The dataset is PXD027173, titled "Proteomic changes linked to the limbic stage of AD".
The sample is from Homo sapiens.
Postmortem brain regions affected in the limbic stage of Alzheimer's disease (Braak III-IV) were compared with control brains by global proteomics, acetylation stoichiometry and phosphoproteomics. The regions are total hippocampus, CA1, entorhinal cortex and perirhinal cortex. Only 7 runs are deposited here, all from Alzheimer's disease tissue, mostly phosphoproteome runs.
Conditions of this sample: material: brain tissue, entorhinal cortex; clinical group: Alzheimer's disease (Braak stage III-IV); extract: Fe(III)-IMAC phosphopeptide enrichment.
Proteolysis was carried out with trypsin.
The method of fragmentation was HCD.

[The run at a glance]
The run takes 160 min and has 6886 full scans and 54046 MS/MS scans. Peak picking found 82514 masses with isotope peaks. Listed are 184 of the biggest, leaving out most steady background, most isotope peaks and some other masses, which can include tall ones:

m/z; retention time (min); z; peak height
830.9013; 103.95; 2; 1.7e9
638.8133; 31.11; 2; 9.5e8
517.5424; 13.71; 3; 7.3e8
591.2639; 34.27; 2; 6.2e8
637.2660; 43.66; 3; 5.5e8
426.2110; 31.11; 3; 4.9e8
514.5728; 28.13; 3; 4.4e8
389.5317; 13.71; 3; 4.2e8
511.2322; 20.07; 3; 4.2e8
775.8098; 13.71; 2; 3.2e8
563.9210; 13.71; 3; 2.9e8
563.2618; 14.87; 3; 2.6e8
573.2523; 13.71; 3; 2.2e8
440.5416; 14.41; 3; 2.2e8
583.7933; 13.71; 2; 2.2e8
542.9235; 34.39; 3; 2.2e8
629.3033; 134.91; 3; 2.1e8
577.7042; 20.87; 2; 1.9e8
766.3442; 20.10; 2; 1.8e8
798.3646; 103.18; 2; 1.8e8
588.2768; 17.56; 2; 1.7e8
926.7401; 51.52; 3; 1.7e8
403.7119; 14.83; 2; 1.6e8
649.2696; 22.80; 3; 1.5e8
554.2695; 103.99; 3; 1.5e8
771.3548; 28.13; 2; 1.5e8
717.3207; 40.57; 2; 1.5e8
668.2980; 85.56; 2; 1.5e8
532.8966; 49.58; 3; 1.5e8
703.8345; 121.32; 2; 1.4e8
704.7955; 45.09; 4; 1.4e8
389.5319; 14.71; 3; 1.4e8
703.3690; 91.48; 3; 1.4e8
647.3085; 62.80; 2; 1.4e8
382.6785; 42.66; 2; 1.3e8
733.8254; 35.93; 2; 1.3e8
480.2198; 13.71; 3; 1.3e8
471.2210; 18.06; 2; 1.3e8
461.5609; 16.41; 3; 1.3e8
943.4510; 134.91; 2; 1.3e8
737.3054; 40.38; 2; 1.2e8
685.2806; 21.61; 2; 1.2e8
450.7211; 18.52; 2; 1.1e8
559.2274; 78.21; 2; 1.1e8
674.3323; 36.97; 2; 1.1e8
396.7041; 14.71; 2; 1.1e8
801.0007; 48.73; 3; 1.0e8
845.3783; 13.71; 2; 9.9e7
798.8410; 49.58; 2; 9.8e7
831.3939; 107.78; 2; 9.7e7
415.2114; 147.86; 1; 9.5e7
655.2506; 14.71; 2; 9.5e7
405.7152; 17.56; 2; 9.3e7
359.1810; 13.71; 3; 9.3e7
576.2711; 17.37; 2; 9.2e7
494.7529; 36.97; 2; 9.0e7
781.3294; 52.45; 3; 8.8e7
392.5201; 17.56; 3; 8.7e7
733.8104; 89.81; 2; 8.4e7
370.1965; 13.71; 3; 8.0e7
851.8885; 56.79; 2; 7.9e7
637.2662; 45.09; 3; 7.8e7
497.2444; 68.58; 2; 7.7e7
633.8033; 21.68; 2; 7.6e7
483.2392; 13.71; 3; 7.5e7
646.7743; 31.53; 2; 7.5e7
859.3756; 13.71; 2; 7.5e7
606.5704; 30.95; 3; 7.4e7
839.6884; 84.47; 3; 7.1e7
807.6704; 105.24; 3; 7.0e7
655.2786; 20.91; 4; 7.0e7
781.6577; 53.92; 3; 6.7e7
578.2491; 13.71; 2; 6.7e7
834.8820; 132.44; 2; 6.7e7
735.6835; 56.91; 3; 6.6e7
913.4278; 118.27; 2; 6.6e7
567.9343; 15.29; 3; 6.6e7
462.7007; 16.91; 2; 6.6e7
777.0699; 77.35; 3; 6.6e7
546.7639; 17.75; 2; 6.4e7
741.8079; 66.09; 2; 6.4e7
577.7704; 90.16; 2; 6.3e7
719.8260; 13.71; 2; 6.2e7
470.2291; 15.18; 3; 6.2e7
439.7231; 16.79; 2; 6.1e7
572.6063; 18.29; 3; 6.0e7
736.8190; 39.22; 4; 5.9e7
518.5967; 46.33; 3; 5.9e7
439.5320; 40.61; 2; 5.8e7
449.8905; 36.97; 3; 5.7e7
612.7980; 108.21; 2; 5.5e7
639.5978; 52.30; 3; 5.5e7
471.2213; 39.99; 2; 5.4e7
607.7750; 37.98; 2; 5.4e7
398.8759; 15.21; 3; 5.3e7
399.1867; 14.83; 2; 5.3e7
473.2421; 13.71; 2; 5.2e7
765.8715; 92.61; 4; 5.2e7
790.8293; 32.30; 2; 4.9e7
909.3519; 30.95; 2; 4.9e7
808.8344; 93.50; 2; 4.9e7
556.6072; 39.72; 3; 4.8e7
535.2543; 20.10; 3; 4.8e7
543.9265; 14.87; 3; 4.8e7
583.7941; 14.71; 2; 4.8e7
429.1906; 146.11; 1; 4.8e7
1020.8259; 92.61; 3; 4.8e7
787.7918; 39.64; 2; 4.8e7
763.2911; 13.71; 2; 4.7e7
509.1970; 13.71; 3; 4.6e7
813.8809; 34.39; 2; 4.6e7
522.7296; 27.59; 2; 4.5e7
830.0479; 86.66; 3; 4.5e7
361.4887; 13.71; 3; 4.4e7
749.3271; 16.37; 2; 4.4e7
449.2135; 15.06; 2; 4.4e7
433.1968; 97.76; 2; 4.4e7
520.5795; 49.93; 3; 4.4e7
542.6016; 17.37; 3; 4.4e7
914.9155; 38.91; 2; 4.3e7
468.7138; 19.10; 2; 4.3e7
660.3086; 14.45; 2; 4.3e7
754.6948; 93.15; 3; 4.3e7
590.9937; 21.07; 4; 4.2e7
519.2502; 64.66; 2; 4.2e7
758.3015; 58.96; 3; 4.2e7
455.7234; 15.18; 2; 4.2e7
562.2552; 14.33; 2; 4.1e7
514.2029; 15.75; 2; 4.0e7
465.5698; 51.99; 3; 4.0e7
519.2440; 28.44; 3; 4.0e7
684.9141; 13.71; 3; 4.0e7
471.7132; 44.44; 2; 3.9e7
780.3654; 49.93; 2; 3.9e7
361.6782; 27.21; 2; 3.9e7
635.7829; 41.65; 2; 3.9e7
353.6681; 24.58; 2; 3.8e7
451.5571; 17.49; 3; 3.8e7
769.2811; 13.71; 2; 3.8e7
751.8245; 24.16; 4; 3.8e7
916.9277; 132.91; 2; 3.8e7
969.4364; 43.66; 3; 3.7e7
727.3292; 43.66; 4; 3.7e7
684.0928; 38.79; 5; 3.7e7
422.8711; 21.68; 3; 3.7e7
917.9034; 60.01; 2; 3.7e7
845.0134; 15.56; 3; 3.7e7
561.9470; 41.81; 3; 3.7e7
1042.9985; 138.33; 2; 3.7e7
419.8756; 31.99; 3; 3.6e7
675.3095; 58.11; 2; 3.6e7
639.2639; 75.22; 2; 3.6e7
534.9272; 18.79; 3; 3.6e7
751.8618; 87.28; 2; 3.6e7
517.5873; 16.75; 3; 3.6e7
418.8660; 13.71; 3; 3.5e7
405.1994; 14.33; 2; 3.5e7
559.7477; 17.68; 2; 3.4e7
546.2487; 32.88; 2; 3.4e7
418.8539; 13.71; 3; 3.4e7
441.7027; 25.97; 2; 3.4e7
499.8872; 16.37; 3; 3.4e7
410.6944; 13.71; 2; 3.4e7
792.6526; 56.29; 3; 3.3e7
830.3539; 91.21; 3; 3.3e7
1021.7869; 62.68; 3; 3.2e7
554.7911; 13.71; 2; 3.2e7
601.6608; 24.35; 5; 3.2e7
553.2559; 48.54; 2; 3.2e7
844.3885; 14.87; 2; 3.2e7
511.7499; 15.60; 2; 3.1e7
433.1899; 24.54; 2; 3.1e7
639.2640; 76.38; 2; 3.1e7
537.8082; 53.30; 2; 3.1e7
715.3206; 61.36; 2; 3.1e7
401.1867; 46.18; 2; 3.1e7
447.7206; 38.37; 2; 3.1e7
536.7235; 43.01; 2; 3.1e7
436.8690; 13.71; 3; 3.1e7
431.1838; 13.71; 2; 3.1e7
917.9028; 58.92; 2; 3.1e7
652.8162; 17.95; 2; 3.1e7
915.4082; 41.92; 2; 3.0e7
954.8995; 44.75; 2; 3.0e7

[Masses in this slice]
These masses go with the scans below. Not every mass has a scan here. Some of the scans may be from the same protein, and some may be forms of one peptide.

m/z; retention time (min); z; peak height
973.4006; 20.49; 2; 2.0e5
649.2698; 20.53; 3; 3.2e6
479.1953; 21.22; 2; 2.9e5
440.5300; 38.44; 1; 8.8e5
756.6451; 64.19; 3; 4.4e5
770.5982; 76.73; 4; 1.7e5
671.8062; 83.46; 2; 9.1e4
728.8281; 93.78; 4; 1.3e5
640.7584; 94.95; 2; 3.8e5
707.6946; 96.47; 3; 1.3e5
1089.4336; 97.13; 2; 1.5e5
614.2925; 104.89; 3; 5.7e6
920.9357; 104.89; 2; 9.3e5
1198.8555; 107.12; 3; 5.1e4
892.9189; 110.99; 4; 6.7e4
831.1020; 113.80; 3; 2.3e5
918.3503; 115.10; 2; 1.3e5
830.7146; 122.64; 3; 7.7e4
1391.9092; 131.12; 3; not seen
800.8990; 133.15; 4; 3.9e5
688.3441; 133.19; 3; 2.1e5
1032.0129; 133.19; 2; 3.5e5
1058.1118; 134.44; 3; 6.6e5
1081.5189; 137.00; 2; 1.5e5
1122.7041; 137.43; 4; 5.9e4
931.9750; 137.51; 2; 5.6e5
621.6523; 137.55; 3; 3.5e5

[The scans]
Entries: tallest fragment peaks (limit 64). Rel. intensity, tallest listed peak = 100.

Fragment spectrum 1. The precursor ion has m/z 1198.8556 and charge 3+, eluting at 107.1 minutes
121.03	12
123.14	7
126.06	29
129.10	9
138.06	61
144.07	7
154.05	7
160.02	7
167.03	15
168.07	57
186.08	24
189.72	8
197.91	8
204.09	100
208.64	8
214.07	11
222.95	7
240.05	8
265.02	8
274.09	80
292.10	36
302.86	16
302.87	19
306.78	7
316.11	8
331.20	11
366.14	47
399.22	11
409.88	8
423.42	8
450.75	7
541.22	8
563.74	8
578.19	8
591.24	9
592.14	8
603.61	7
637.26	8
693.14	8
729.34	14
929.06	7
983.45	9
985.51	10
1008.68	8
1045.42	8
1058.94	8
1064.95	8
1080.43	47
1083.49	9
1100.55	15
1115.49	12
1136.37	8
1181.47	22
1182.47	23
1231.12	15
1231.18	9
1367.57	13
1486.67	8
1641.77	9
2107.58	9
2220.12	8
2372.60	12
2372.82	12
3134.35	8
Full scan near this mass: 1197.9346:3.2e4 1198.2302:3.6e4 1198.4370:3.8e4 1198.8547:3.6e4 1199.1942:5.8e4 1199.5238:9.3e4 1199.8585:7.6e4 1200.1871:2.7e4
What it could be:
  GVELIKDTEDPDDEGEGEEGLSVTPSS[+79.9663]PEGDSPK (45%)
  GVELIKDTEDPDDEGEGEEGLSVTPS[+79.9663]SPEGDSPK (10%)
  other (45%)
Localization is not certain.
Source protein: Protein phosphatase 1 regulatory subunit 3F (PPP1R3F, Q6ZSY5), if the peptide is right
Assignments (first sequence): {"y3": 331.20, "y7": 729.34, "y10": 1080.43, "y11": 1181.47, "y11^2": 591.24, "y13": 1367.57, "b4": 399.22, "b9": 985.51, "b10": 1100.55, "y11-H3PO4": 1083.49, "a2": 129.10, "y11 iso1": 1182.47}

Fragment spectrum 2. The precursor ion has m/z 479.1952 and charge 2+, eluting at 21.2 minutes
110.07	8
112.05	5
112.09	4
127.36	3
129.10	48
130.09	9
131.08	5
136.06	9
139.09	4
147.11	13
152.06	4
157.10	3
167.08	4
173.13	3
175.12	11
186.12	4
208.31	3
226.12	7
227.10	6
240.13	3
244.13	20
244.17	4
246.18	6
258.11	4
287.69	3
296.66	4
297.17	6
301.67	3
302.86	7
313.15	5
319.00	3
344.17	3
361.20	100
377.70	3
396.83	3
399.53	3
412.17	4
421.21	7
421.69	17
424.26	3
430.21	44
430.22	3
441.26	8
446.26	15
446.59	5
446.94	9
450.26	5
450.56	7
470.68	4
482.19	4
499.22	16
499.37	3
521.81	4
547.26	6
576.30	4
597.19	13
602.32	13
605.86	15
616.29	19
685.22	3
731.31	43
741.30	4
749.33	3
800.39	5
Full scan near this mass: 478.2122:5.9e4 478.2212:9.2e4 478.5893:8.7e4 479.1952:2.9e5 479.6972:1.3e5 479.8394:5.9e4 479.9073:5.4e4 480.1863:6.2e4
What it could be:
  KDS[+79.9663]ADWR (99%)
Source protein: Isoform 2 of Stathmin-4 (STMN4, Q9H169-2)
Assignments: {"y1": 175.12, "y2": 361.20, "y4": 547.26, "b2": 244.13, "b5": 597.19, "y2-NH3": 344.17, "y5-H3PO4": 616.29, "y6-H3PO4": 731.31, "b2-H2O": 226.12, "b2-NH3": 227.10, "b3-H3PO4": 313.15, "b5-H3PO4": 499.22, "precursor-H3PO4^2": 430.21, "precursor-NH3^2": 470.68, "imm(R-NH3)": 112.09}

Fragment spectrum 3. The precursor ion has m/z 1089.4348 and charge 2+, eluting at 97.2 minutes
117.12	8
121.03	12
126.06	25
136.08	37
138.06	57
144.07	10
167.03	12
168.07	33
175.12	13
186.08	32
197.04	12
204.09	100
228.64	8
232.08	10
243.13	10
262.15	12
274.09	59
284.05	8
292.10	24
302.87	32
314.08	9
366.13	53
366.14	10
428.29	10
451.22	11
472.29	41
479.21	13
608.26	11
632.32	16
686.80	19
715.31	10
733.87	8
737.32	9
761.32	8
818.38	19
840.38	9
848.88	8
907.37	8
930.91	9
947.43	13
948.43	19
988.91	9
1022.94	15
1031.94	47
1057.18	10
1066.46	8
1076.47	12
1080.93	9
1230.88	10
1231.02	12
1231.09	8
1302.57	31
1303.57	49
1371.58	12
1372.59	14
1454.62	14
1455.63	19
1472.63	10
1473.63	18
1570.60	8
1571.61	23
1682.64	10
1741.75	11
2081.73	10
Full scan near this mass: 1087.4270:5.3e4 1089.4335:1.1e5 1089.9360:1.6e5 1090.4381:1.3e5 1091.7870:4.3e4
What it could be:
  SDYLETS[+79.9663]PEEEGEC[+57.0215]PLSR (90%)
  SDYLET[+79.9663]SPEEEGEC[+57.0215]PLSR (10%)
Localization is not certain.
Source protein: Guanylate cyclase soluble subunit alpha-2 (GUCY1A2, P33402)
Assignments (first sequence): {"y1": 175.12, "y2": 262.15, "y4": 472.29, "y5": 632.32, "y7": 818.38, "y8": 947.43, "y9": 1076.47, "y11": 1302.57, "y13": 1570.60, "b3": 366.13, "b4": 479.21, "b5": 608.26, "y12-H3PO4": 1371.58, "y13-H3PO4": 1472.63, "y14-NH3": 1682.64, "a4": 451.22, "precursor-NH3^2": 1080.93, "imm(Y)": 136.08, "y11 iso1": 1303.57, "y12-H3PO4 iso1": 1372.59, "y13-H3PO4 iso1": 1473.63}

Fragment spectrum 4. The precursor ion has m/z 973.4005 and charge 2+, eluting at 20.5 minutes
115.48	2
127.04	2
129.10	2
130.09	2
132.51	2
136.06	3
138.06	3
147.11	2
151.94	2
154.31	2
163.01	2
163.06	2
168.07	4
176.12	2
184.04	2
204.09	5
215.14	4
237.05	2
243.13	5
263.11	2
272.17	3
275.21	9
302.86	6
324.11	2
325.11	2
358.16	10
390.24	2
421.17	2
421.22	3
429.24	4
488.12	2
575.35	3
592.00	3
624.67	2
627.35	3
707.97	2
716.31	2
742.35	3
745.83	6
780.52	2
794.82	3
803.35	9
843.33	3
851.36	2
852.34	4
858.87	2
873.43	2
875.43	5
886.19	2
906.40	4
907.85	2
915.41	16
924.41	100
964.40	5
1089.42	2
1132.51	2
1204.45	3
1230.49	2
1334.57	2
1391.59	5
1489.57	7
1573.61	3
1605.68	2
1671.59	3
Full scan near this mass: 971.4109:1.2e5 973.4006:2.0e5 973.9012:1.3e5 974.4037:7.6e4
What it could be:
  IEDVGSDEEDDS[+79.9663]GKDKK (99%)
Source protein: Heat shock protein HSP 90-beta (HSP90AB1, P08238) (or a close relative)
Assignments: {"y1": 147.11, "y2": 275.21, "y3": 390.24, "y5": 575.35, "y6": 742.35, "y10": 1230.49, "y13": 1489.57, "y14^2": 794.82, "y15^2": 852.34, "b2": 243.13, "b3": 358.16, "b7": 716.31, "b10": 1089.42, "b11": 1204.45, "b15": 1671.59, "y1-H2O": 129.10, "y1-NH3": 130.09, "y10-H3PO4": 1132.51, "y12-H3PO4": 1334.57, "y13-H3PO4": 1391.59, "y14-H3PO4^2": 745.83, "y15-H3PO4": 1605.68, "y15-H3PO4^2": 803.35, "y15-H2O^2": 843.33, "y16-H2O^2": 907.85, "b15-H3PO4": 1573.61, "b16-H3PO4^2": 851.36, "a2": 215.14, "precursor-H3PO4^2": 924.41, "precursor-H2O^2": 964.40}

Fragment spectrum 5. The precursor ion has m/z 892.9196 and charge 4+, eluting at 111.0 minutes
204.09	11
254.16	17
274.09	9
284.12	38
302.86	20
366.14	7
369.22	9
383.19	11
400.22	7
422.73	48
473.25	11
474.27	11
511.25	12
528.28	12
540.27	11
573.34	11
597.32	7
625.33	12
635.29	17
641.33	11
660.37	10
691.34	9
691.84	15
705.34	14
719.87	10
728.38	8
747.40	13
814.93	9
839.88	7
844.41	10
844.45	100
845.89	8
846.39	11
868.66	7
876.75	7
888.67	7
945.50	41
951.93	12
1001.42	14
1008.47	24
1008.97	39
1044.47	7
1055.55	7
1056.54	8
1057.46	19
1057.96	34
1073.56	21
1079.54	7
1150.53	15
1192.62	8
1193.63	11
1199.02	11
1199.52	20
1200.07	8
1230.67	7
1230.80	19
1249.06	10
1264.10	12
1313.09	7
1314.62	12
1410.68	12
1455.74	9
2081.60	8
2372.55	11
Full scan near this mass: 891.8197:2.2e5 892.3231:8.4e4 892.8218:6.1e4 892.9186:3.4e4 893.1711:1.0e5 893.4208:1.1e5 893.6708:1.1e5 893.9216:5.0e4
What it could be:
  RPPGVHNSAYIGC[+57.0215]PS[+79.9663]DPDLPADVQTPSSVELGR (99%)
Source protein: UPF0606 protein KIAA1549 (KIAA1549, Q9HCM3)
Assignments: {"y4": 474.27, "y5": 573.34, "y6": 660.37, "y7": 747.40, "y8": 844.45, "y8^2": 422.73, "y9": 945.50, "y9^2": 473.25, "y10": 1073.56, "y14": 1455.74, "y14^2": 728.38, "b2": 254.16, "b10": 1079.54, "b10^2": 540.27, "b11": 1192.62, "b12^2": 625.33, "b13^2": 705.34, "b19^2": 1057.46, "b22^2": 1199.02, "y10-H2O": 1055.55, "y10-NH3": 1056.54, "y10-H2O^2": 528.28, "b16-H3PO4^2": 845.89, "b18-H3PO4^2": 951.93, "b19-H3PO4^2": 1008.47, "precursor-NH3^4": 888.67, "int PAD": 284.12, "int PADV": 383.19, "int PADVQ": 511.25, "b16-H3PO4^2 iso1": 846.39, "b19-H3PO4^2 iso1": 1008.97, "b19^2 iso1": 1057.96, "b11 iso1": 1193.63, "b22^2 iso1": 1199.52}

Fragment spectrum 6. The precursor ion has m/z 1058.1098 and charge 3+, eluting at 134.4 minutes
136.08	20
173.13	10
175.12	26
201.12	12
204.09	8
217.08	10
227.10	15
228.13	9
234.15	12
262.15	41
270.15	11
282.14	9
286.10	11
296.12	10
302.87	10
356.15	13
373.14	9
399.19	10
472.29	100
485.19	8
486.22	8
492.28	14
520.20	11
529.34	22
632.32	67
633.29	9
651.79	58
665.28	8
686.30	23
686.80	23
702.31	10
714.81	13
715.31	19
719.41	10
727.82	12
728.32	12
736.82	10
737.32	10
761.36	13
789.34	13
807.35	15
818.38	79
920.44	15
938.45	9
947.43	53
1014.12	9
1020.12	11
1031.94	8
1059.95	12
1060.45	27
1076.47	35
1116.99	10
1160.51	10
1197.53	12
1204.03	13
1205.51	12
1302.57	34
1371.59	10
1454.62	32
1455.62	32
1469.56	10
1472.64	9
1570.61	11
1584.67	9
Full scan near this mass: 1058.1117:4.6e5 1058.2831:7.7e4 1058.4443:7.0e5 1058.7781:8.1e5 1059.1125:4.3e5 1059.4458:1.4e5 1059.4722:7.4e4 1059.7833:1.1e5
Compared with scan 3, this peptide measures about 994.45 Da heavier. Shared peaks include that scan's y2, y4, y5, y7, y8, y9, y11 and y13.
What it could be:
  ISSESFSSLGSDYLETS[+79.9663]PEEEGEC[+57.0215]PLSR (99%)
Source protein: Guanylate cyclase soluble subunit alpha-2 (GUCY1A2, P33402)
Assignments: {"y1": 175.12, "y2": 262.15, "y4": 472.29, "y5": 632.32, "y6": 761.36, "y7": 818.38, "y8": 947.43, "y9": 1076.47, "y10": 1205.51, "y11": 1302.57, "y11^2": 651.79, "y12": 1469.56, "y13": 1570.61, "b2": 201.12, "b9": 938.45, "b12": 1197.53, "y4-NH3^2": 228.13, "y12-H3PO4": 1371.59, "y12-H3PO4^2": 686.30, "y13-H3PO4": 1472.64, "y13-H3PO4^2": 736.82, "b3-H2O": 270.15, "b4-H2O": 399.19, "b5-H2O": 486.22, "b6-H2O": 633.29, "b8-H2O": 807.35, "b9-H2O": 920.44, "a2": 173.13, "int SE": 217.08, "int PE": 227.10, "int PEE": 356.15, "int PEEE": 485.19, "imm(Y)": 136.08, "y12-H3PO4^2 iso1": 686.80, "y13-H3PO4^2 iso1": 737.32}

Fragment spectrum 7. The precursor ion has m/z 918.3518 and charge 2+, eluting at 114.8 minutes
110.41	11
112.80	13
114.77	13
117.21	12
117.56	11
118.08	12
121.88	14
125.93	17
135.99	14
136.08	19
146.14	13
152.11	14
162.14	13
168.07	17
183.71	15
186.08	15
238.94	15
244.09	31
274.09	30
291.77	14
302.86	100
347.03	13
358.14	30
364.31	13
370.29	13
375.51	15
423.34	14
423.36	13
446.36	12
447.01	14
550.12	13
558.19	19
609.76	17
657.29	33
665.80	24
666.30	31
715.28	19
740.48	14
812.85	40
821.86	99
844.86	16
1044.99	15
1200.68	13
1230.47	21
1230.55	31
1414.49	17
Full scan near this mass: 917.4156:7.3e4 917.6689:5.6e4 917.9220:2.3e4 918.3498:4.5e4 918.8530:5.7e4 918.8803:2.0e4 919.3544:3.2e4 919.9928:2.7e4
What it could be: none found

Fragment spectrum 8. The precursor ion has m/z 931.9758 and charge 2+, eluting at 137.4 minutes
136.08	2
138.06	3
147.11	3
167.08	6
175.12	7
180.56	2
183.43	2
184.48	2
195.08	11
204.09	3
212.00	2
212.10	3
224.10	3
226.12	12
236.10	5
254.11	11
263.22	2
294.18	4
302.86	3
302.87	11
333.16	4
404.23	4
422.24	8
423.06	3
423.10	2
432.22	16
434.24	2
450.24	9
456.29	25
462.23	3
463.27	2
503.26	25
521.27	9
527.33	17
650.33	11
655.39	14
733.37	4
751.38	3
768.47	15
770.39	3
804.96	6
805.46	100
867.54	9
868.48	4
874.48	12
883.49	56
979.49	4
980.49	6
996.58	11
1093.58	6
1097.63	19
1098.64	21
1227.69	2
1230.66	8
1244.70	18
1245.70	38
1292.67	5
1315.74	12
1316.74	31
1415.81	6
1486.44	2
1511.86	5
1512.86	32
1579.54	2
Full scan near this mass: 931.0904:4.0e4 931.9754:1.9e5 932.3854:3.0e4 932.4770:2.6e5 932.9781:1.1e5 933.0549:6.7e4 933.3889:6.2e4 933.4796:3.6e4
What it could be:
  S[+79.9663]SPPVAFTEVLQAPAIR (50%)
  SS[+79.9663]PPVAFTEVLQAPAIR (45%)
Localization is not certain.
Source protein: Protein phosphatase 1 regulatory subunit 3F (PPP1R3F, Q6ZSY5)
Assignments (first sequence): {"y1": 175.12, "y4": 456.29, "y5": 527.33, "y6": 655.39, "y7": 768.47, "y8": 867.54, "y9": 996.58, "y10": 1097.63, "y11": 1244.70, "y12": 1315.74, "y14": 1511.86, "y15^2": 804.96, "b3-H3PO4": 254.11, "b5-H3PO4": 450.24, "b6-H3PO4": 521.27, "int PPV": 294.18, "y10 iso1": 1098.64}

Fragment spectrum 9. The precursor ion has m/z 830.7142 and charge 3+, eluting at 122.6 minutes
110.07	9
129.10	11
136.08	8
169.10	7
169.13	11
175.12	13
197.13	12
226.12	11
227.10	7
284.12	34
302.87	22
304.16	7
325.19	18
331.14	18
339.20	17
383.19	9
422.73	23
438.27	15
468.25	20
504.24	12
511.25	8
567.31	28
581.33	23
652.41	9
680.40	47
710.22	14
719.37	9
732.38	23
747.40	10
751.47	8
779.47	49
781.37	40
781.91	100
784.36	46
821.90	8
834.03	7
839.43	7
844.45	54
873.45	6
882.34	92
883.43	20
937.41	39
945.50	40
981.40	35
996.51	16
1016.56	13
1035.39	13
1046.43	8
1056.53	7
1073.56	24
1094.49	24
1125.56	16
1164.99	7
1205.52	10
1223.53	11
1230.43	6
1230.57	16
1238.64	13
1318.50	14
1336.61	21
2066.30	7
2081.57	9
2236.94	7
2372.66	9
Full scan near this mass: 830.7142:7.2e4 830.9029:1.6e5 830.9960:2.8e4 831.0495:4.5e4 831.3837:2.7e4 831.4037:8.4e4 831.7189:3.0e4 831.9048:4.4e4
Compared with scan 5, the neutral mass is about 1078.53 Da lighter. Shared peaks include scan 5's y7, y8, y8^2, y9 and y10.
What it could be:
  IGC[+57.0215]PS[+79.9663]DPDLPADVQTPSSVELGR (90%)
Source protein: UPF0606 protein KIAA1549 (KIAA1549, Q9HCM3)
Assignments: {"y1": 175.12, "y7": 747.40, "y8": 844.45, "y8^2": 422.73, "y9": 945.50, "y10": 1073.56, "b3": 331.14, "b6": 710.22, "b9": 1035.39, "b12": 1318.50, "y10-NH3": 1056.53, "y14-H2O^2": 719.37, "b9-H3PO4": 937.41, "int PAD": 284.12, "int PADV": 383.19, "int PADVQ": 511.25}

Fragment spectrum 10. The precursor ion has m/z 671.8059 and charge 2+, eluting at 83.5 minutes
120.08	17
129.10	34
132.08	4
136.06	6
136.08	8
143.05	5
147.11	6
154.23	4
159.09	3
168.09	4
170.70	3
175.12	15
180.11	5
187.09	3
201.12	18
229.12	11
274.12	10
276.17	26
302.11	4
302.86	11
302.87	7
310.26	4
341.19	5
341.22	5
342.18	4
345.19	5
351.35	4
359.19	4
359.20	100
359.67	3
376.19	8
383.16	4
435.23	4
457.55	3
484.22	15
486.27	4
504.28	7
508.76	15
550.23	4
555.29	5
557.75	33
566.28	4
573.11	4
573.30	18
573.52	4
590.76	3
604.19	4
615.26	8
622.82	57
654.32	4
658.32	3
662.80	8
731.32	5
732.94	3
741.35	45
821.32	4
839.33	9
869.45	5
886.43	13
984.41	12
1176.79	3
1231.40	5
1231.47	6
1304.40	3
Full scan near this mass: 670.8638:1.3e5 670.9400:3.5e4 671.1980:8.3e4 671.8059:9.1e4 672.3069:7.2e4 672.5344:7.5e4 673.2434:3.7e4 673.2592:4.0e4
What it could be:
  LDFKS[+79.9663]PTDPSR (80%)
  LDFKSPT[+79.9663]DPSR (15%)
Localization is not certain.
Source protein: Gamma-enolase (ENO2, P09104)
Assignments (first sequence): {"y1": 175.12, "y3": 359.20, "y7": 839.33, "y8^2": 484.22, "y9^2": 557.75, "y10^2": 615.26, "b2": 229.12, "b3": 376.19, "b4": 504.28, "b8": 984.41, "y3-H2O": 341.19, "y3-NH3": 342.18, "y6-H2O": 654.32, "y7-H3PO4": 741.35, "y7-H2O": 821.32, "y8-H3PO4": 869.45, "y8-H3PO4^2": 435.23, "y9-H3PO4^2": 508.76, "y10-H3PO4^2": 566.28, "b4-H2O": 486.27, "b5-H3PO4": 573.30, "b8-H3PO4": 886.43, "a2": 201.12, "precursor-H3PO4^2": 622.82, "precursor-H2O^2": 662.80, "int FK": 276.17, "imm(F)": 120.08}

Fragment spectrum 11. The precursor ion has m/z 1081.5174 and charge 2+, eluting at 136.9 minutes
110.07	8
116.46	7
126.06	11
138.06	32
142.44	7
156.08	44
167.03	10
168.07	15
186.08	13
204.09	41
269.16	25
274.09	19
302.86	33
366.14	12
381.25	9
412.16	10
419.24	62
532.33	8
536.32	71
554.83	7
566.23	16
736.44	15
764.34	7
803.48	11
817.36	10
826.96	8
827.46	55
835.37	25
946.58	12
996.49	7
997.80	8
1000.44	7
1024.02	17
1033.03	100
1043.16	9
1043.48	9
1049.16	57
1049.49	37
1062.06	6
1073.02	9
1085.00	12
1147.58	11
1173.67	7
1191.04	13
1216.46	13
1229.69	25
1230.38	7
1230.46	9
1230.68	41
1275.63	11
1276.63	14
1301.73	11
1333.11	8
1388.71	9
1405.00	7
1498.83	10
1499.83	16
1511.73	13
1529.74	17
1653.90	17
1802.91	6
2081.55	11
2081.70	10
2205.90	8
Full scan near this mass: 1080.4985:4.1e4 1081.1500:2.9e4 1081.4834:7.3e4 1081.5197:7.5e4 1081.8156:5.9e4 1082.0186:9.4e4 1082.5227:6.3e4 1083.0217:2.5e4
What it could be:
  GGGGGGS[+79.9663]PGPTAGPEPLSLPGILH (90%)
Source protein: Striatin-4 (STRN4, Q9NRL3)
Assignments: {"y1": 156.08, "y2": 269.16, "y5": 536.32, "y7": 736.44, "y9": 946.58, "y12": 1229.69, "y15": 1498.83, "y17^2": 826.96, "b15": 1216.46, "b7-H3PO4": 412.16, "b9-H3PO4": 566.23, "b11-H3PO4": 764.34, "b12-H3PO4": 835.37, "precursor-NH3^2": 1073.02, "int LPGI": 381.25, "imm(H)": 110.07, "y15 iso1": 1499.83}

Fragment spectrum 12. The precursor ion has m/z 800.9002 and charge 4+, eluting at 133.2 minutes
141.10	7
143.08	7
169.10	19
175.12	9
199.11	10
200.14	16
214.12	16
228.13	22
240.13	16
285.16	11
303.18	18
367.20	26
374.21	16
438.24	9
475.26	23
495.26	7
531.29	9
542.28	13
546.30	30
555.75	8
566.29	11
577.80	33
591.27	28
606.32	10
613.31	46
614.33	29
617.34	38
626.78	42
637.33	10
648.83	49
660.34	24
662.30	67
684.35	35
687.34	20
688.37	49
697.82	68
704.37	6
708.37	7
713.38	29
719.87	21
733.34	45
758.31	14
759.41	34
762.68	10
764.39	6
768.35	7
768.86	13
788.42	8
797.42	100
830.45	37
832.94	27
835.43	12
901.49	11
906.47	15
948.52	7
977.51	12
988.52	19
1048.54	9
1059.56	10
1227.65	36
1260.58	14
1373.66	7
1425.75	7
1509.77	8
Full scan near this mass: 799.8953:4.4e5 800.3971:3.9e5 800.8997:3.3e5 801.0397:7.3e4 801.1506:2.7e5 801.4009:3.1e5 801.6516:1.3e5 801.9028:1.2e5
What it could be:
  S[+79.9663]PPGPLEPSPAAAAAAAAPAPTPAASAAAAAATAGAR (90%)
Source protein: Guanylate cyclase soluble subunit alpha-2 (GUCY1A2, P33402)
Assignments: {"y1": 175.12, "y3": 303.18, "y4": 374.21, "y5": 475.26, "y6": 546.30, "y7": 617.34, "y8": 688.37, "y9": 759.41, "y10": 830.45, "y11": 901.49, "y12": 988.52, "y13": 1059.56, "y15": 1227.65, "y15^2": 614.33, "y17": 1425.75, "y17^2": 713.38, "y19^2": 797.42, "y20^2": 832.94, "b7": 758.31, "y17-H2O^2": 704.37, "y19-H2O^2": 788.42, "b6-H3PO4": 531.29, "b7-H3PO4": 660.34, "b18-H3PO4": 1509.77, "int PA-CO": 141.10, "int AA": 143.08, "int PA": 169.10, "int PT": 199.11, "int AAA": 214.12, "int PAA": 240.13, "int AAAA": 285.16, "int PAPT": 367.20, "int PTPAA": 438.24, "int PSPAAA": 495.26}

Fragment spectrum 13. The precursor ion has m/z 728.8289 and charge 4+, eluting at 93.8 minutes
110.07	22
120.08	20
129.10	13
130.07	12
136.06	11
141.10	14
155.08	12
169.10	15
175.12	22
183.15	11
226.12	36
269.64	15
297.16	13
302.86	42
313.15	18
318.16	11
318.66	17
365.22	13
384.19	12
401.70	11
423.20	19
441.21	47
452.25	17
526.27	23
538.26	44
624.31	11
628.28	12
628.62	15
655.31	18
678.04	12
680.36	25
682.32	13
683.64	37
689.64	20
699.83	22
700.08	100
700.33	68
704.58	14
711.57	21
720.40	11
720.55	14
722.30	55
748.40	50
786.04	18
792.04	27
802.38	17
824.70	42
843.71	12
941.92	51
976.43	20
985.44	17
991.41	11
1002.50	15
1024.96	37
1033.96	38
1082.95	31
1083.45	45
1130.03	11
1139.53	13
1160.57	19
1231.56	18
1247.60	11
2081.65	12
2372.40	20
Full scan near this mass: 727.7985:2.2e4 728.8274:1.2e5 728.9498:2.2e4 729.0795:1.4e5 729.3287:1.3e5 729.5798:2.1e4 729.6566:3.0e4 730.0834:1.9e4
What it could be:
  APQSGPPLPS[+79.9663]SGN[+0.9840]EQHSSASIFEHVDR (70%)
  APQSGPPLPS[+79.9663]SGNEQ[+0.9840]HSSASIFEHVDR (20%)
Source protein: UPF0606 protein KIAA1549 (KIAA1549, Q9HCM3)
Assignments (first sequence): {"y1": 175.12, "y4": 526.27, "y5": 655.31, "y6": 802.38, "y6^2": 401.70, "y8": 1002.50, "y10": 1160.57, "y11": 1247.60, "y11^2": 624.31, "y19^2": 1082.95, "y19^3": 722.30, "y22^3": 824.70, "y23^3": 843.71, "b2": 169.10, "b3": 297.16, "b4": 384.19, "b5": 441.21, "b6": 538.26, "b8": 748.40, "y17-H2O^2": 941.92, "y18-H3PO4^2": 985.44, "y19-H3PO4^2": 1033.96, "b5-H2O": 423.20, "a2": 141.10, "a8": 720.40, "int GP": 155.08, "int PQ": 226.12, "int PQS": 313.15, "int GPPL": 365.22, "imm(H)": 110.07, "imm(F)": 120.08, "y19^2 iso1": 1083.45}

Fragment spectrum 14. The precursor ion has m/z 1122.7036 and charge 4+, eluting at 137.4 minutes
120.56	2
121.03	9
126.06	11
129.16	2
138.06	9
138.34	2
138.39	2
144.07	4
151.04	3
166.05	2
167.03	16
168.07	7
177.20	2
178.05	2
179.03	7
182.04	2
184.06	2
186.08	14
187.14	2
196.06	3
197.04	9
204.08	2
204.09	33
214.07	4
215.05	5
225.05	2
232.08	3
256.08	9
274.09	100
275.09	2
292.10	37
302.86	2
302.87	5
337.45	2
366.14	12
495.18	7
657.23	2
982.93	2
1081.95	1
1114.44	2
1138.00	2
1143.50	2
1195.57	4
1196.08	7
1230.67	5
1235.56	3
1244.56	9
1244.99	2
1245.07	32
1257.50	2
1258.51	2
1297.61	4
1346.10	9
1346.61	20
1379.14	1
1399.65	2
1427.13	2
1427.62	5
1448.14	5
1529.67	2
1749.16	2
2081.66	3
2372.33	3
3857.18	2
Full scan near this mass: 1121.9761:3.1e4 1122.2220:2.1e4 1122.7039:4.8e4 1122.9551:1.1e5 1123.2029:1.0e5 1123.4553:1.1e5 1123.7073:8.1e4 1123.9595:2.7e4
What it could be: no reliable match

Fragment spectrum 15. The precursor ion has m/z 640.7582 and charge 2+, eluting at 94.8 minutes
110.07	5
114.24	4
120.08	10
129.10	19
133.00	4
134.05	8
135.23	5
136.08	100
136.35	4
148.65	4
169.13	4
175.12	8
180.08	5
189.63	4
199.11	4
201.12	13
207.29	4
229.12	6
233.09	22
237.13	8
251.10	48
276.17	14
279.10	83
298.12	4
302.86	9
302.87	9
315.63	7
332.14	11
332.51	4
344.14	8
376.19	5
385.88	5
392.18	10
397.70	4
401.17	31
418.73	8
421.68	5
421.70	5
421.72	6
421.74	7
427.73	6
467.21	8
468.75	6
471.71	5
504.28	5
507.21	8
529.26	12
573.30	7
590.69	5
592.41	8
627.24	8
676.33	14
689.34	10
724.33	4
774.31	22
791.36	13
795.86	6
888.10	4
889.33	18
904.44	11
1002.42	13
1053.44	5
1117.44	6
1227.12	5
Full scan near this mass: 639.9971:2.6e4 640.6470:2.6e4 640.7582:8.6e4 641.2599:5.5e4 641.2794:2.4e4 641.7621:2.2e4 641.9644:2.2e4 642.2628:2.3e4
What it could be:
  YDLDFKS[+79.9663]PTD (98%)
Source protein: Gamma-enolase (ENO2, P09104)
Assignments: {"y1": 134.05, "y3": 332.14, "y5": 627.24, "y6": 774.31, "y7": 889.33, "y8": 1002.42, "y9": 1117.44, "b2": 279.10, "b3": 392.18, "b4": 507.21, "y4-H3PO4": 401.17, "y5-H3PO4": 529.26, "y6-H3PO4": 676.33, "y7-H3PO4": 791.36, "y8-H3PO4": 904.44, "a2": 251.10, "int PT": 199.11, "int DL-CO": 201.12, "int DL": 229.12, "int FK": 276.17, "int DLD": 344.14, "int LDF": 376.19, "int LDFK": 504.28, "imm(F)": 120.08, "imm(Y)": 136.08}

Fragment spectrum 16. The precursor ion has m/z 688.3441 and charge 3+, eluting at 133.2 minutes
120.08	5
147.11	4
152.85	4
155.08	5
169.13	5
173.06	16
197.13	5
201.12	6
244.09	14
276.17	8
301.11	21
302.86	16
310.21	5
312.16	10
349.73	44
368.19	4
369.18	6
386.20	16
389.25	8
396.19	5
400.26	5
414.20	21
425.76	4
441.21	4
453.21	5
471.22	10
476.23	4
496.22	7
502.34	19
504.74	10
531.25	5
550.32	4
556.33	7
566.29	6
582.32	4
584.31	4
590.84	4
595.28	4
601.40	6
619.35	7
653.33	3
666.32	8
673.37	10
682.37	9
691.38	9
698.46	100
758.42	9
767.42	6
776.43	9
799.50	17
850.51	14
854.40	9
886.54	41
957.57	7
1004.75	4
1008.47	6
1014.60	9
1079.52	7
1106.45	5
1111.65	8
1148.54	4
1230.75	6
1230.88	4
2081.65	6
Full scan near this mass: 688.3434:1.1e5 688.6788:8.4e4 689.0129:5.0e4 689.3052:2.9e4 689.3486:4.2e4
What it could be:
  DGAGLGLSGGS[+79.9663]PGASTPVLLTR (98%)
Source protein: FHF complex subunit HOOK-interacting protein 1B (FHIP1B, Q8N612)
Assignments: {"y2": 276.17, "y3": 389.25, "y4": 502.34, "y5": 601.40, "y6": 698.46, "y6^2": 349.73, "y7": 799.50, "y7^2": 400.26, "y8": 886.54, "y9": 957.57, "y10": 1014.60, "y11": 1111.65, "y11^2": 556.33, "b2": 173.06, "b3": 244.09, "b4": 301.11, "b5": 414.20, "b6": 471.22, "b7": 584.31, "b13": 1106.45, "y12-H3PO4^2": 590.84, "y13-H3PO4^2": 619.35, "y15-H3PO4^2": 691.38, "y17-H3PO4^2": 776.43, "b5-H2O": 396.19, "b6-H2O": 453.21, "b7-H2O": 566.29, "b8-H2O": 653.33, "b11-H3PO4": 854.40, "b13-H3PO4": 1008.47, "b14-H3PO4": 1079.52, "a5": 386.20, "int PG": 155.08, "int PV-CO": 169.13, "int PV": 197.13, "int LS": 201.12, "int PVL": 310.21}

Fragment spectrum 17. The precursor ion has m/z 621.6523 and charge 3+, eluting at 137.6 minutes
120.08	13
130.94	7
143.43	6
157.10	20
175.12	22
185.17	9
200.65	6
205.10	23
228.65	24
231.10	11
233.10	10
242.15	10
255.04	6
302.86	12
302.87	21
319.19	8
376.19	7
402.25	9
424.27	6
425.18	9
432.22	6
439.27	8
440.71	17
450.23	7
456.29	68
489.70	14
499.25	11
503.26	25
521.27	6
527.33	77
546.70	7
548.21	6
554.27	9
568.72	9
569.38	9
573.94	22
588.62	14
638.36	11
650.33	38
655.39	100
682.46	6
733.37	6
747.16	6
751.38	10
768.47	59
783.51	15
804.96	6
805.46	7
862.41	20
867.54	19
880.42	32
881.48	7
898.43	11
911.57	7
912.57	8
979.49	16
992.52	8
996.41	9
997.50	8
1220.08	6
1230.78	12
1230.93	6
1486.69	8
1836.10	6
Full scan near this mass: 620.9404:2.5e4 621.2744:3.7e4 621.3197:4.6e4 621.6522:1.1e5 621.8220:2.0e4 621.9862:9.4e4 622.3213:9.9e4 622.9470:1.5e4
What it could be:
  SS[+79.9663]PPVAFTEVLQAPAIR (75%)
  S[+79.9663]SPPVAFTEVLQAPAIR (25%)
Localization is not certain.
Source protein: Protein phosphatase 1 regulatory subunit 3F (PPP1R3F, Q6ZSY5)
Assignments (first sequence): {"y1": 175.12, "y4": 456.29, "y4^2": 228.65, "y5": 527.33, "y6": 655.39, "y7": 768.47, "y8": 867.54, "y15^2": 804.96, "b2": 255.04, "b5": 548.21, "b9": 996.41, "y4-NH3": 439.27, "y6-NH3": 638.36, "b5-H3PO4": 450.23, "b6-H3PO4": 521.27, "b9-H3PO4": 898.43, "b10-H3PO4": 997.50, "b14-H2O": 1486.69, "int TE": 231.10, "int LQ": 242.15, "imm(F)": 120.08, "y15^2 iso1": 805.46}

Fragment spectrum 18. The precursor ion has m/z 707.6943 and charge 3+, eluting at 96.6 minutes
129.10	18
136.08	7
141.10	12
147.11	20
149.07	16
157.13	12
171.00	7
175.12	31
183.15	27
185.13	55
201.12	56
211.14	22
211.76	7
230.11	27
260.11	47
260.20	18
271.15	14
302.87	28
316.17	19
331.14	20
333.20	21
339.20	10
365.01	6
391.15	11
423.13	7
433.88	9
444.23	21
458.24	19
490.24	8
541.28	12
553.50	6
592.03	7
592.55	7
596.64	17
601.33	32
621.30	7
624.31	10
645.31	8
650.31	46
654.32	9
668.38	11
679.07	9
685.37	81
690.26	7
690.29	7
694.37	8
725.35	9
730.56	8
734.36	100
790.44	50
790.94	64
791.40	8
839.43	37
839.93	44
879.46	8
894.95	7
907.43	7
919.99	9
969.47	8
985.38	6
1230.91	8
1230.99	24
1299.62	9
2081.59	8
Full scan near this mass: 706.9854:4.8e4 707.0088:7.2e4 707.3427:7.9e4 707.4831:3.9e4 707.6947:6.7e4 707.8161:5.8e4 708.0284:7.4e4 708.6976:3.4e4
What it could be:
  IAMQPIPAPPVQRPS[+79.9663]PADR (99%)
Source protein: UPF0606 protein KIAA1549 (KIAA1549, Q9HCM3)
Assignments: {"y1": 175.12, "y4": 458.24, "y11": 1299.62, "y11^2": 650.31, "y13^2": 734.36, "y15^2": 839.43, "b2": 185.13, "b3": 316.17, "b4": 444.23, "b5": 541.28, "y6-H3PO4": 624.31, "y11-H3PO4^2": 601.33, "y13-H3PO4^2": 685.37, "y13-H2O^2": 725.35, "y15-H3PO4^2": 790.44, "y16-NH3^2": 894.95, "y17-H3PO4^2": 919.99, "a2": 157.13, "int PI-CO": 183.15, "int PI": 211.14, "int MQ": 260.11, "int AMQ": 331.14, "int QPI": 339.20, "y15-H3PO4^2 iso1": 790.94, "y15^2 iso1": 839.93}

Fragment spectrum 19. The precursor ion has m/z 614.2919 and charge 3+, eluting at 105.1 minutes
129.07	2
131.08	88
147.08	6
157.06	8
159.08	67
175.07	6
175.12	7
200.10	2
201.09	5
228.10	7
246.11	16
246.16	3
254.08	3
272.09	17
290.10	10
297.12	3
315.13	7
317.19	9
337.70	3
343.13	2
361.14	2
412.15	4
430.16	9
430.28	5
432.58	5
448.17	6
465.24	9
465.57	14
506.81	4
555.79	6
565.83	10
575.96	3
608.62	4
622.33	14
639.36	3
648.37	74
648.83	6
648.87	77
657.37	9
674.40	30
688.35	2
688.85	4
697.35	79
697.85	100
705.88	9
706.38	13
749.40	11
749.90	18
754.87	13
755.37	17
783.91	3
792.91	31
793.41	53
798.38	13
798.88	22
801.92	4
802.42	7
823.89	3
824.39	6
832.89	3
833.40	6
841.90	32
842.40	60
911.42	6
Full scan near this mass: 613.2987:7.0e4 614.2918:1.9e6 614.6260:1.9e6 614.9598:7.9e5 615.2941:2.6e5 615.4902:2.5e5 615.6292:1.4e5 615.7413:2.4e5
What it could be:
  SASSDPADRLS[+79.9663]PFLAAR (99%)
Source protein: TBC1 domain family member 24 (TBC1D24, Q9ULP9)
Assignments: {"y1": 175.12, "y2": 246.16, "y3": 317.19, "y4": 430.28, "y6": 674.40, "y6^2": 337.70, "y9^2": 555.79, "y11^2": 648.83, "y12^2": 697.35, "y13^2": 754.87, "y14^2": 798.38, "y15^2": 841.90, "b2": 159.08, "b3": 246.11, "b5": 448.17, "y6-NH3": 657.37, "y9-H3PO4^2": 506.81, "y12-H3PO4^2": 648.37, "y12-H2O^2": 688.35, "y13-H3PO4^2": 705.88, "y14-H3PO4^2": 749.40, "y15-H3PO4^2": 792.91, "y15-H2O^2": 832.89, "b3-H2O": 228.10, "b4-H2O": 315.13, "b5-H2O": 430.16, "a2": 131.08, "precursor-NH3^3": 608.62, "int SS-CO": 147.08, "int SS-H2O": 157.06, "int SS": 175.07, "int SSD-H2O": 272.09, "int SSD": 290.10, "int ASSD": 361.14, "y12-H3PO4^2 iso1": 648.87, "y12-H2O^2 iso1": 688.85, "y12^2 iso1": 697.85, "y13-H3PO4^2 iso1": 706.38, "y14-H3PO4^2 iso1": 749.90, "y13^2 iso1": 755.37, "y15-H3PO4^2 iso1": 793.41, "y14^2 iso1": 798.88, "y15^2 iso1": 842.40}

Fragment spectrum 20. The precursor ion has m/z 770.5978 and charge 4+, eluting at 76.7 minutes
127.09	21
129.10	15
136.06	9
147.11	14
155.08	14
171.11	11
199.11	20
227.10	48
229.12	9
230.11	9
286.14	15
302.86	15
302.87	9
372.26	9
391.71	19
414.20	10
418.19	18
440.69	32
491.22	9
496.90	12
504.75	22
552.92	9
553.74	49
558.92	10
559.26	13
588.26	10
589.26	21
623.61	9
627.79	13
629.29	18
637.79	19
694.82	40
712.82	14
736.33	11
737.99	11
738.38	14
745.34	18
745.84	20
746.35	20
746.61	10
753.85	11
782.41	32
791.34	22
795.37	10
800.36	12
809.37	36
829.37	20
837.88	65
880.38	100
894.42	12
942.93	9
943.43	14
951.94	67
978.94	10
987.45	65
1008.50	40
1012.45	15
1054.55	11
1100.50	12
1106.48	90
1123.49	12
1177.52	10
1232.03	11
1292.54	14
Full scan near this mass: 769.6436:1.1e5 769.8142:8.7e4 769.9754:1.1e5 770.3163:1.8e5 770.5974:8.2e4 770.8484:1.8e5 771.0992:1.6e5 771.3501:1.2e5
What it could be:
  GPPDHEEHLYVNTQGLDAPEPEDS[+79.9663]PKK (99%)
Source protein: SHC-transforming protein 2 (SHC2, P98077)
Assignments: {"y1": 147.11, "y3": 372.26, "y7": 880.38, "y7^2": 440.69, "y9": 1106.48, "y9^2": 553.74, "y10": 1177.52, "y10^2": 589.26, "y11": 1292.54, "b2": 155.08, "b9": 1012.45, "b10^2": 588.26, "b11^2": 637.79, "b12^2": 694.82, "b13^2": 745.34, "b14^2": 809.37, "b15^2": 837.88, "b15^3": 558.92, "b16^2": 894.42, "b17^2": 951.94, "b18^2": 987.45, "b20^2": 1100.50, "y1-H2O": 129.10, "y7-H3PO4": 782.41, "y7-H3PO4^2": 391.71, "y9-H3PO4": 1008.50, "y9-H3PO4^2": 504.75, "b13-H2O^2": 736.33, "b14-H2O^2": 800.36, "b15-NH3^2": 829.37, "b17-H2O^2": 942.93, "b18-NH3^2": 978.94, "a2": 127.09, "int GL": 171.11, "int PE-CO": 199.11, "int PE": 227.10, "int LD": 229.12, "int TQ": 230.11, "int GLD": 286.14, "int QGLD": 414.20, "b15^3 iso1": 559.26, "b13^2 iso1": 745.84, "b17-H2O^2 iso1": 943.43}

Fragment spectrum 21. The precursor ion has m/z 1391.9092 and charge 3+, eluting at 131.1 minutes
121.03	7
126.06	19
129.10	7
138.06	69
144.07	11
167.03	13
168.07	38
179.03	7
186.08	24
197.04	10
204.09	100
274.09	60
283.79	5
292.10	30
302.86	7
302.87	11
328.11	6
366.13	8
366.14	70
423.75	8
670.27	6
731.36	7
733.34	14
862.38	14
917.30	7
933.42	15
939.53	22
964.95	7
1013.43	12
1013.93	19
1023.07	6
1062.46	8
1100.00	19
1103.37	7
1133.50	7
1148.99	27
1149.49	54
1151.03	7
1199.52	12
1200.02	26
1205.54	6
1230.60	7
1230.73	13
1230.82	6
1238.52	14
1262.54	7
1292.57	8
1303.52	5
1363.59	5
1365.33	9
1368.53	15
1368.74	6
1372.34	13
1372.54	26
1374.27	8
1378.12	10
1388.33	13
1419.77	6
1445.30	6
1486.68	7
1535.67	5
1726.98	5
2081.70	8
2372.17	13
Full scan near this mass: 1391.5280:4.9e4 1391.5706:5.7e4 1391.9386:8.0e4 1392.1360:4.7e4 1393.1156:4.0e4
What it could be:
  DTEDPDDEGEGEEGLSVTPSSPEGDS[+79.9663]PKES[+79.9663]PPEILSGAR isolated at M+2 (55%)
  other (45%)
Source protein: Protein phosphatase 1 regulatory subunit 3F (PPP1R3F, Q6ZSY5), if the peptide is right
Assignments: {"y9": 939.53, "y18^2": 1013.43, "y21^2": 1148.99, "y22^2": 1199.52, "y24^2": 1292.57, "b8": 917.30, "b10": 1103.37, "y21-H3PO4^2": 1100.00, "b3-H2O": 328.11, "y18^2 iso1": 1013.93, "y21^2 iso1": 1149.49, "y22^2 iso1": 1200.02}

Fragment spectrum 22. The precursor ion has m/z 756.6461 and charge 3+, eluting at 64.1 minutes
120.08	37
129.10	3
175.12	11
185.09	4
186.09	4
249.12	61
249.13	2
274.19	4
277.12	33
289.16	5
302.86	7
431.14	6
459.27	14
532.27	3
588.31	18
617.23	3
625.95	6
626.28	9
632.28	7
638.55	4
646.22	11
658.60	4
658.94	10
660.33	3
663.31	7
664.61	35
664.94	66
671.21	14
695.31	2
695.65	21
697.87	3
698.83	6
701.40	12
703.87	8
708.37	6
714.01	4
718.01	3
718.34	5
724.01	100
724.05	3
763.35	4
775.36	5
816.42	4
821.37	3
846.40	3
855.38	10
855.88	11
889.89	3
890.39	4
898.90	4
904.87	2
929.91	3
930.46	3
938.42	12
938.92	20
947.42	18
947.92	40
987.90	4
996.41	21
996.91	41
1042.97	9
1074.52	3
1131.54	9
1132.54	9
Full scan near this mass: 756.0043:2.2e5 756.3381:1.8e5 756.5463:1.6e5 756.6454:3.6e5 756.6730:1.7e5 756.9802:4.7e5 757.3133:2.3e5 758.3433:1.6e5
What it could be:
  FEPSS[+79.9663]DEHQGGSNDIEGINR (90%)
  FEPS[+79.9663]SDEHQGGSNDIEGINR (5%)
Localization is not certain.
Source protein: Transmembrane protein 132B (TMEM132B, Q14DG7)
Assignments (first sequence): {"y1": 175.12, "y2": 289.16, "y4": 459.27, "y5": 588.31, "y6": 701.40, "y7": 816.42, "y8": 930.46, "y10": 1074.52, "y11": 1131.54, "y13^2": 698.83, "y14^2": 763.35, "y18^2": 996.41, "y18^3": 664.61, "b2": 277.12, "y16-H3PO4^2": 855.38, "y17-H3PO4^2": 898.90, "y18-H3PO4^2": 947.42, "y18-NH3^2": 987.90, "a2": 249.12, "imm(F)": 120.08, "y18^3 iso1": 664.94, "y16-H3PO4^2 iso1": 855.88, "y18^2 iso1": 996.91, "y11 iso1": 1132.54}

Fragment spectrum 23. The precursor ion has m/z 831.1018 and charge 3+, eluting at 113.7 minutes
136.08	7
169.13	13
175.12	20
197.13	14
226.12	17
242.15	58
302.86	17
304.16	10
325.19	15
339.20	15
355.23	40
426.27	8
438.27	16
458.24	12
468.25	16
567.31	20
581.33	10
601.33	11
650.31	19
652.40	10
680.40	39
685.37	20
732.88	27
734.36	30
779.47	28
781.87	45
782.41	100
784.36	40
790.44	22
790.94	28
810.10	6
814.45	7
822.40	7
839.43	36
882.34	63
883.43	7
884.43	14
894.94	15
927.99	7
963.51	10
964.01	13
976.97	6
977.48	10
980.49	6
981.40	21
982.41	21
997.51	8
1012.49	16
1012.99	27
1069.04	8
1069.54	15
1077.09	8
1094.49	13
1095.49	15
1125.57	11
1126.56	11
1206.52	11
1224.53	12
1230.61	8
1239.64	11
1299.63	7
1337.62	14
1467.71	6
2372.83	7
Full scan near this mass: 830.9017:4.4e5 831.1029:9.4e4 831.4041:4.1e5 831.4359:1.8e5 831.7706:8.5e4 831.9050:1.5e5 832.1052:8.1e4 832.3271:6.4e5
Against scan 18, the neutral mass is about 370.22 Da heavier. Recurring here: scan 18's y1, y4, y11, y11^2, y13^2 and y15^2. Shifted by that mass: that scan's b4 to 814.45 (b7 here).
What it could be:
  IQLIAM[+15.9949]QPIPAPPVQRPS[+79.9663]PADR (90%)
Source protein: UPF0606 protein KIAA1549 (KIAA1549, Q9HCM3)
Assignments: {"y1": 175.12, "y4": 458.24, "y11": 1299.63, "y11^2": 650.31, "y13": 1467.71, "y13^2": 734.36, "y15^2": 839.43, "y17^2": 976.97, "y18^2": 1012.49, "y19^2": 1069.04, "b2": 242.15, "b3": 355.23, "b7": 814.45, "y11-H3PO4^2": 601.33, "y13-H3PO4^2": 685.37, "y15-H3PO4^2": 790.44, "y16-NH3^2": 894.94, "y17-H3PO4^2": 927.99, "y18-H3PO4^2": 963.51, "y18-CH4SO^2": 980.49, "int PVQ": 325.19, "int QPI": 339.20, "int QLIA": 426.27, "y15-H3PO4^2 iso1": 790.94, "y18-H3PO4^2 iso1": 964.01, "y17^2 iso1": 977.48, "y18^2 iso1": 1012.99, "y19^2 iso1": 1069.54}

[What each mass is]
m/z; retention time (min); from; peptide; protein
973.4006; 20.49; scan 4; IEDVGSDEEDDS[+79.9663]GKDKK; HSP90AB1 (or a close relative)
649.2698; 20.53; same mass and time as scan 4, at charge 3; IEDVGSDEEDDS[+79.9663]GKDKK; HSP90AB1 (or a close relative)
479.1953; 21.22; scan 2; KDS[+79.9663]ADWR; STMN4
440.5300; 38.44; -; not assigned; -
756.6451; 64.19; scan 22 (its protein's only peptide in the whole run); FEPSS[+79.9663]DEHQGGSNDIEGINR (site uncertain); TMEM132B (rests on one peptide)
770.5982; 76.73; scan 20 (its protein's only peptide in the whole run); GPPDHEEHLYVNTQGLDAPEPEDS[+79.9663]PKK; SHC2 (rests on one peptide)
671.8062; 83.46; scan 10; LDFKS[+79.9663]PTDPSR (site uncertain); ENO2
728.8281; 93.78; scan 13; APQSGPPLPS[+79.9663]SGN[+0.9840]EQHSSASIFEHVDR (uncertain); KIAA1549
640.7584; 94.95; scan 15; YDLDFKS[+79.9663]PTD; ENO2
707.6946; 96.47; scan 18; IAMQPIPAPPVQRPS[+79.9663]PADR; KIAA1549
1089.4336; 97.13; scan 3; SDYLETS[+79.9663]PEEEGEC[+57.0215]PLSR (site uncertain); GUCY1A2
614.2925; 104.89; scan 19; SASSDPADRLS[+79.9663]PFLAAR; TBC1D24
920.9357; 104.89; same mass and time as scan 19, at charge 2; SASSDPADRLS[+79.9663]PFLAAR; TBC1D24
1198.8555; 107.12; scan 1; GVELIKDTEDPDDEGEGEEGLSVTPSS[+79.9663]PEGDSPK (only a guess); PPP1R3F, if the peptide is right
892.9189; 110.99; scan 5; RPPGVHNSAYIGC[+57.0215]PS[+79.9663]DPDLPADVQTPSSVELGR; KIAA1549
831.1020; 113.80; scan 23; IQLIAM[+15.9949]QPIPAPPVQRPS[+79.9663]PADR; KIAA1549
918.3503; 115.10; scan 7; not assigned; -
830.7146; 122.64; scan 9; IGC[+57.0215]PS[+79.9663]DPDLPADVQTPSSVELGR; KIAA1549
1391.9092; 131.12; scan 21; DTEDPDDEGEGEEGLSVTPSSPEGDS[+79.9663]PKES[+79.9663]PPEILSGAR isolated at M+2 (uncertain); PPP1R3F, if the peptide is right
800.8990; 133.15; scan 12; S[+79.9663]PPGPLEPSPAAAAAAAAPAPTPAASAAAAAATAGAR; GUCY1A2
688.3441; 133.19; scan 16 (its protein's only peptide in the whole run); DGAGLGLSGGS[+79.9663]PGASTPVLLTR; FHIP1B (rests on one peptide)
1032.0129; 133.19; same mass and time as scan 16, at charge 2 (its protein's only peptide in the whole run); DGAGLGLSGGS[+79.9663]PGASTPVLLTR; FHIP1B (rests on one peptide)
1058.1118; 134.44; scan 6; ISSESFSSLGSDYLETS[+79.9663]PEEEGEC[+57.0215]PLSR; GUCY1A2
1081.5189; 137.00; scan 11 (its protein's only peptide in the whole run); GGGGGGS[+79.9663]PGPTAGPEPLSLPGILH; STRN4 (rests on one peptide)
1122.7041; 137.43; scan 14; not assigned; -
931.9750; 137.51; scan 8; S[+79.9663]SPPVAFTEVLQAPAIR (site uncertain); PPP1R3F
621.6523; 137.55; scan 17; SS[+79.9663]PPVAFTEVLQAPAIR (site uncertain); PPP1R3F

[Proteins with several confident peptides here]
- Scans 3, 6 and 12: 3 peptides of Guanylate cyclase soluble subunit alpha-2 (GUCY1A2, P33402). These scans cover residues 6-33 and 41-77 of its 732 residues.
- Scans 5, 9, 13, 18 and 23: 5 peptides of UPF0606 protein KIAA1549 (KIAA1549, Q9HCM3). These scans cover residues 1445-1471, 1486-1507 and 1630-1662 of its 1950 residues.
- Scans 10 and 15: 2 peptides of Gamma-enolase (ENO2, P09104). These scans cover residues 257-269 of its 434 residues.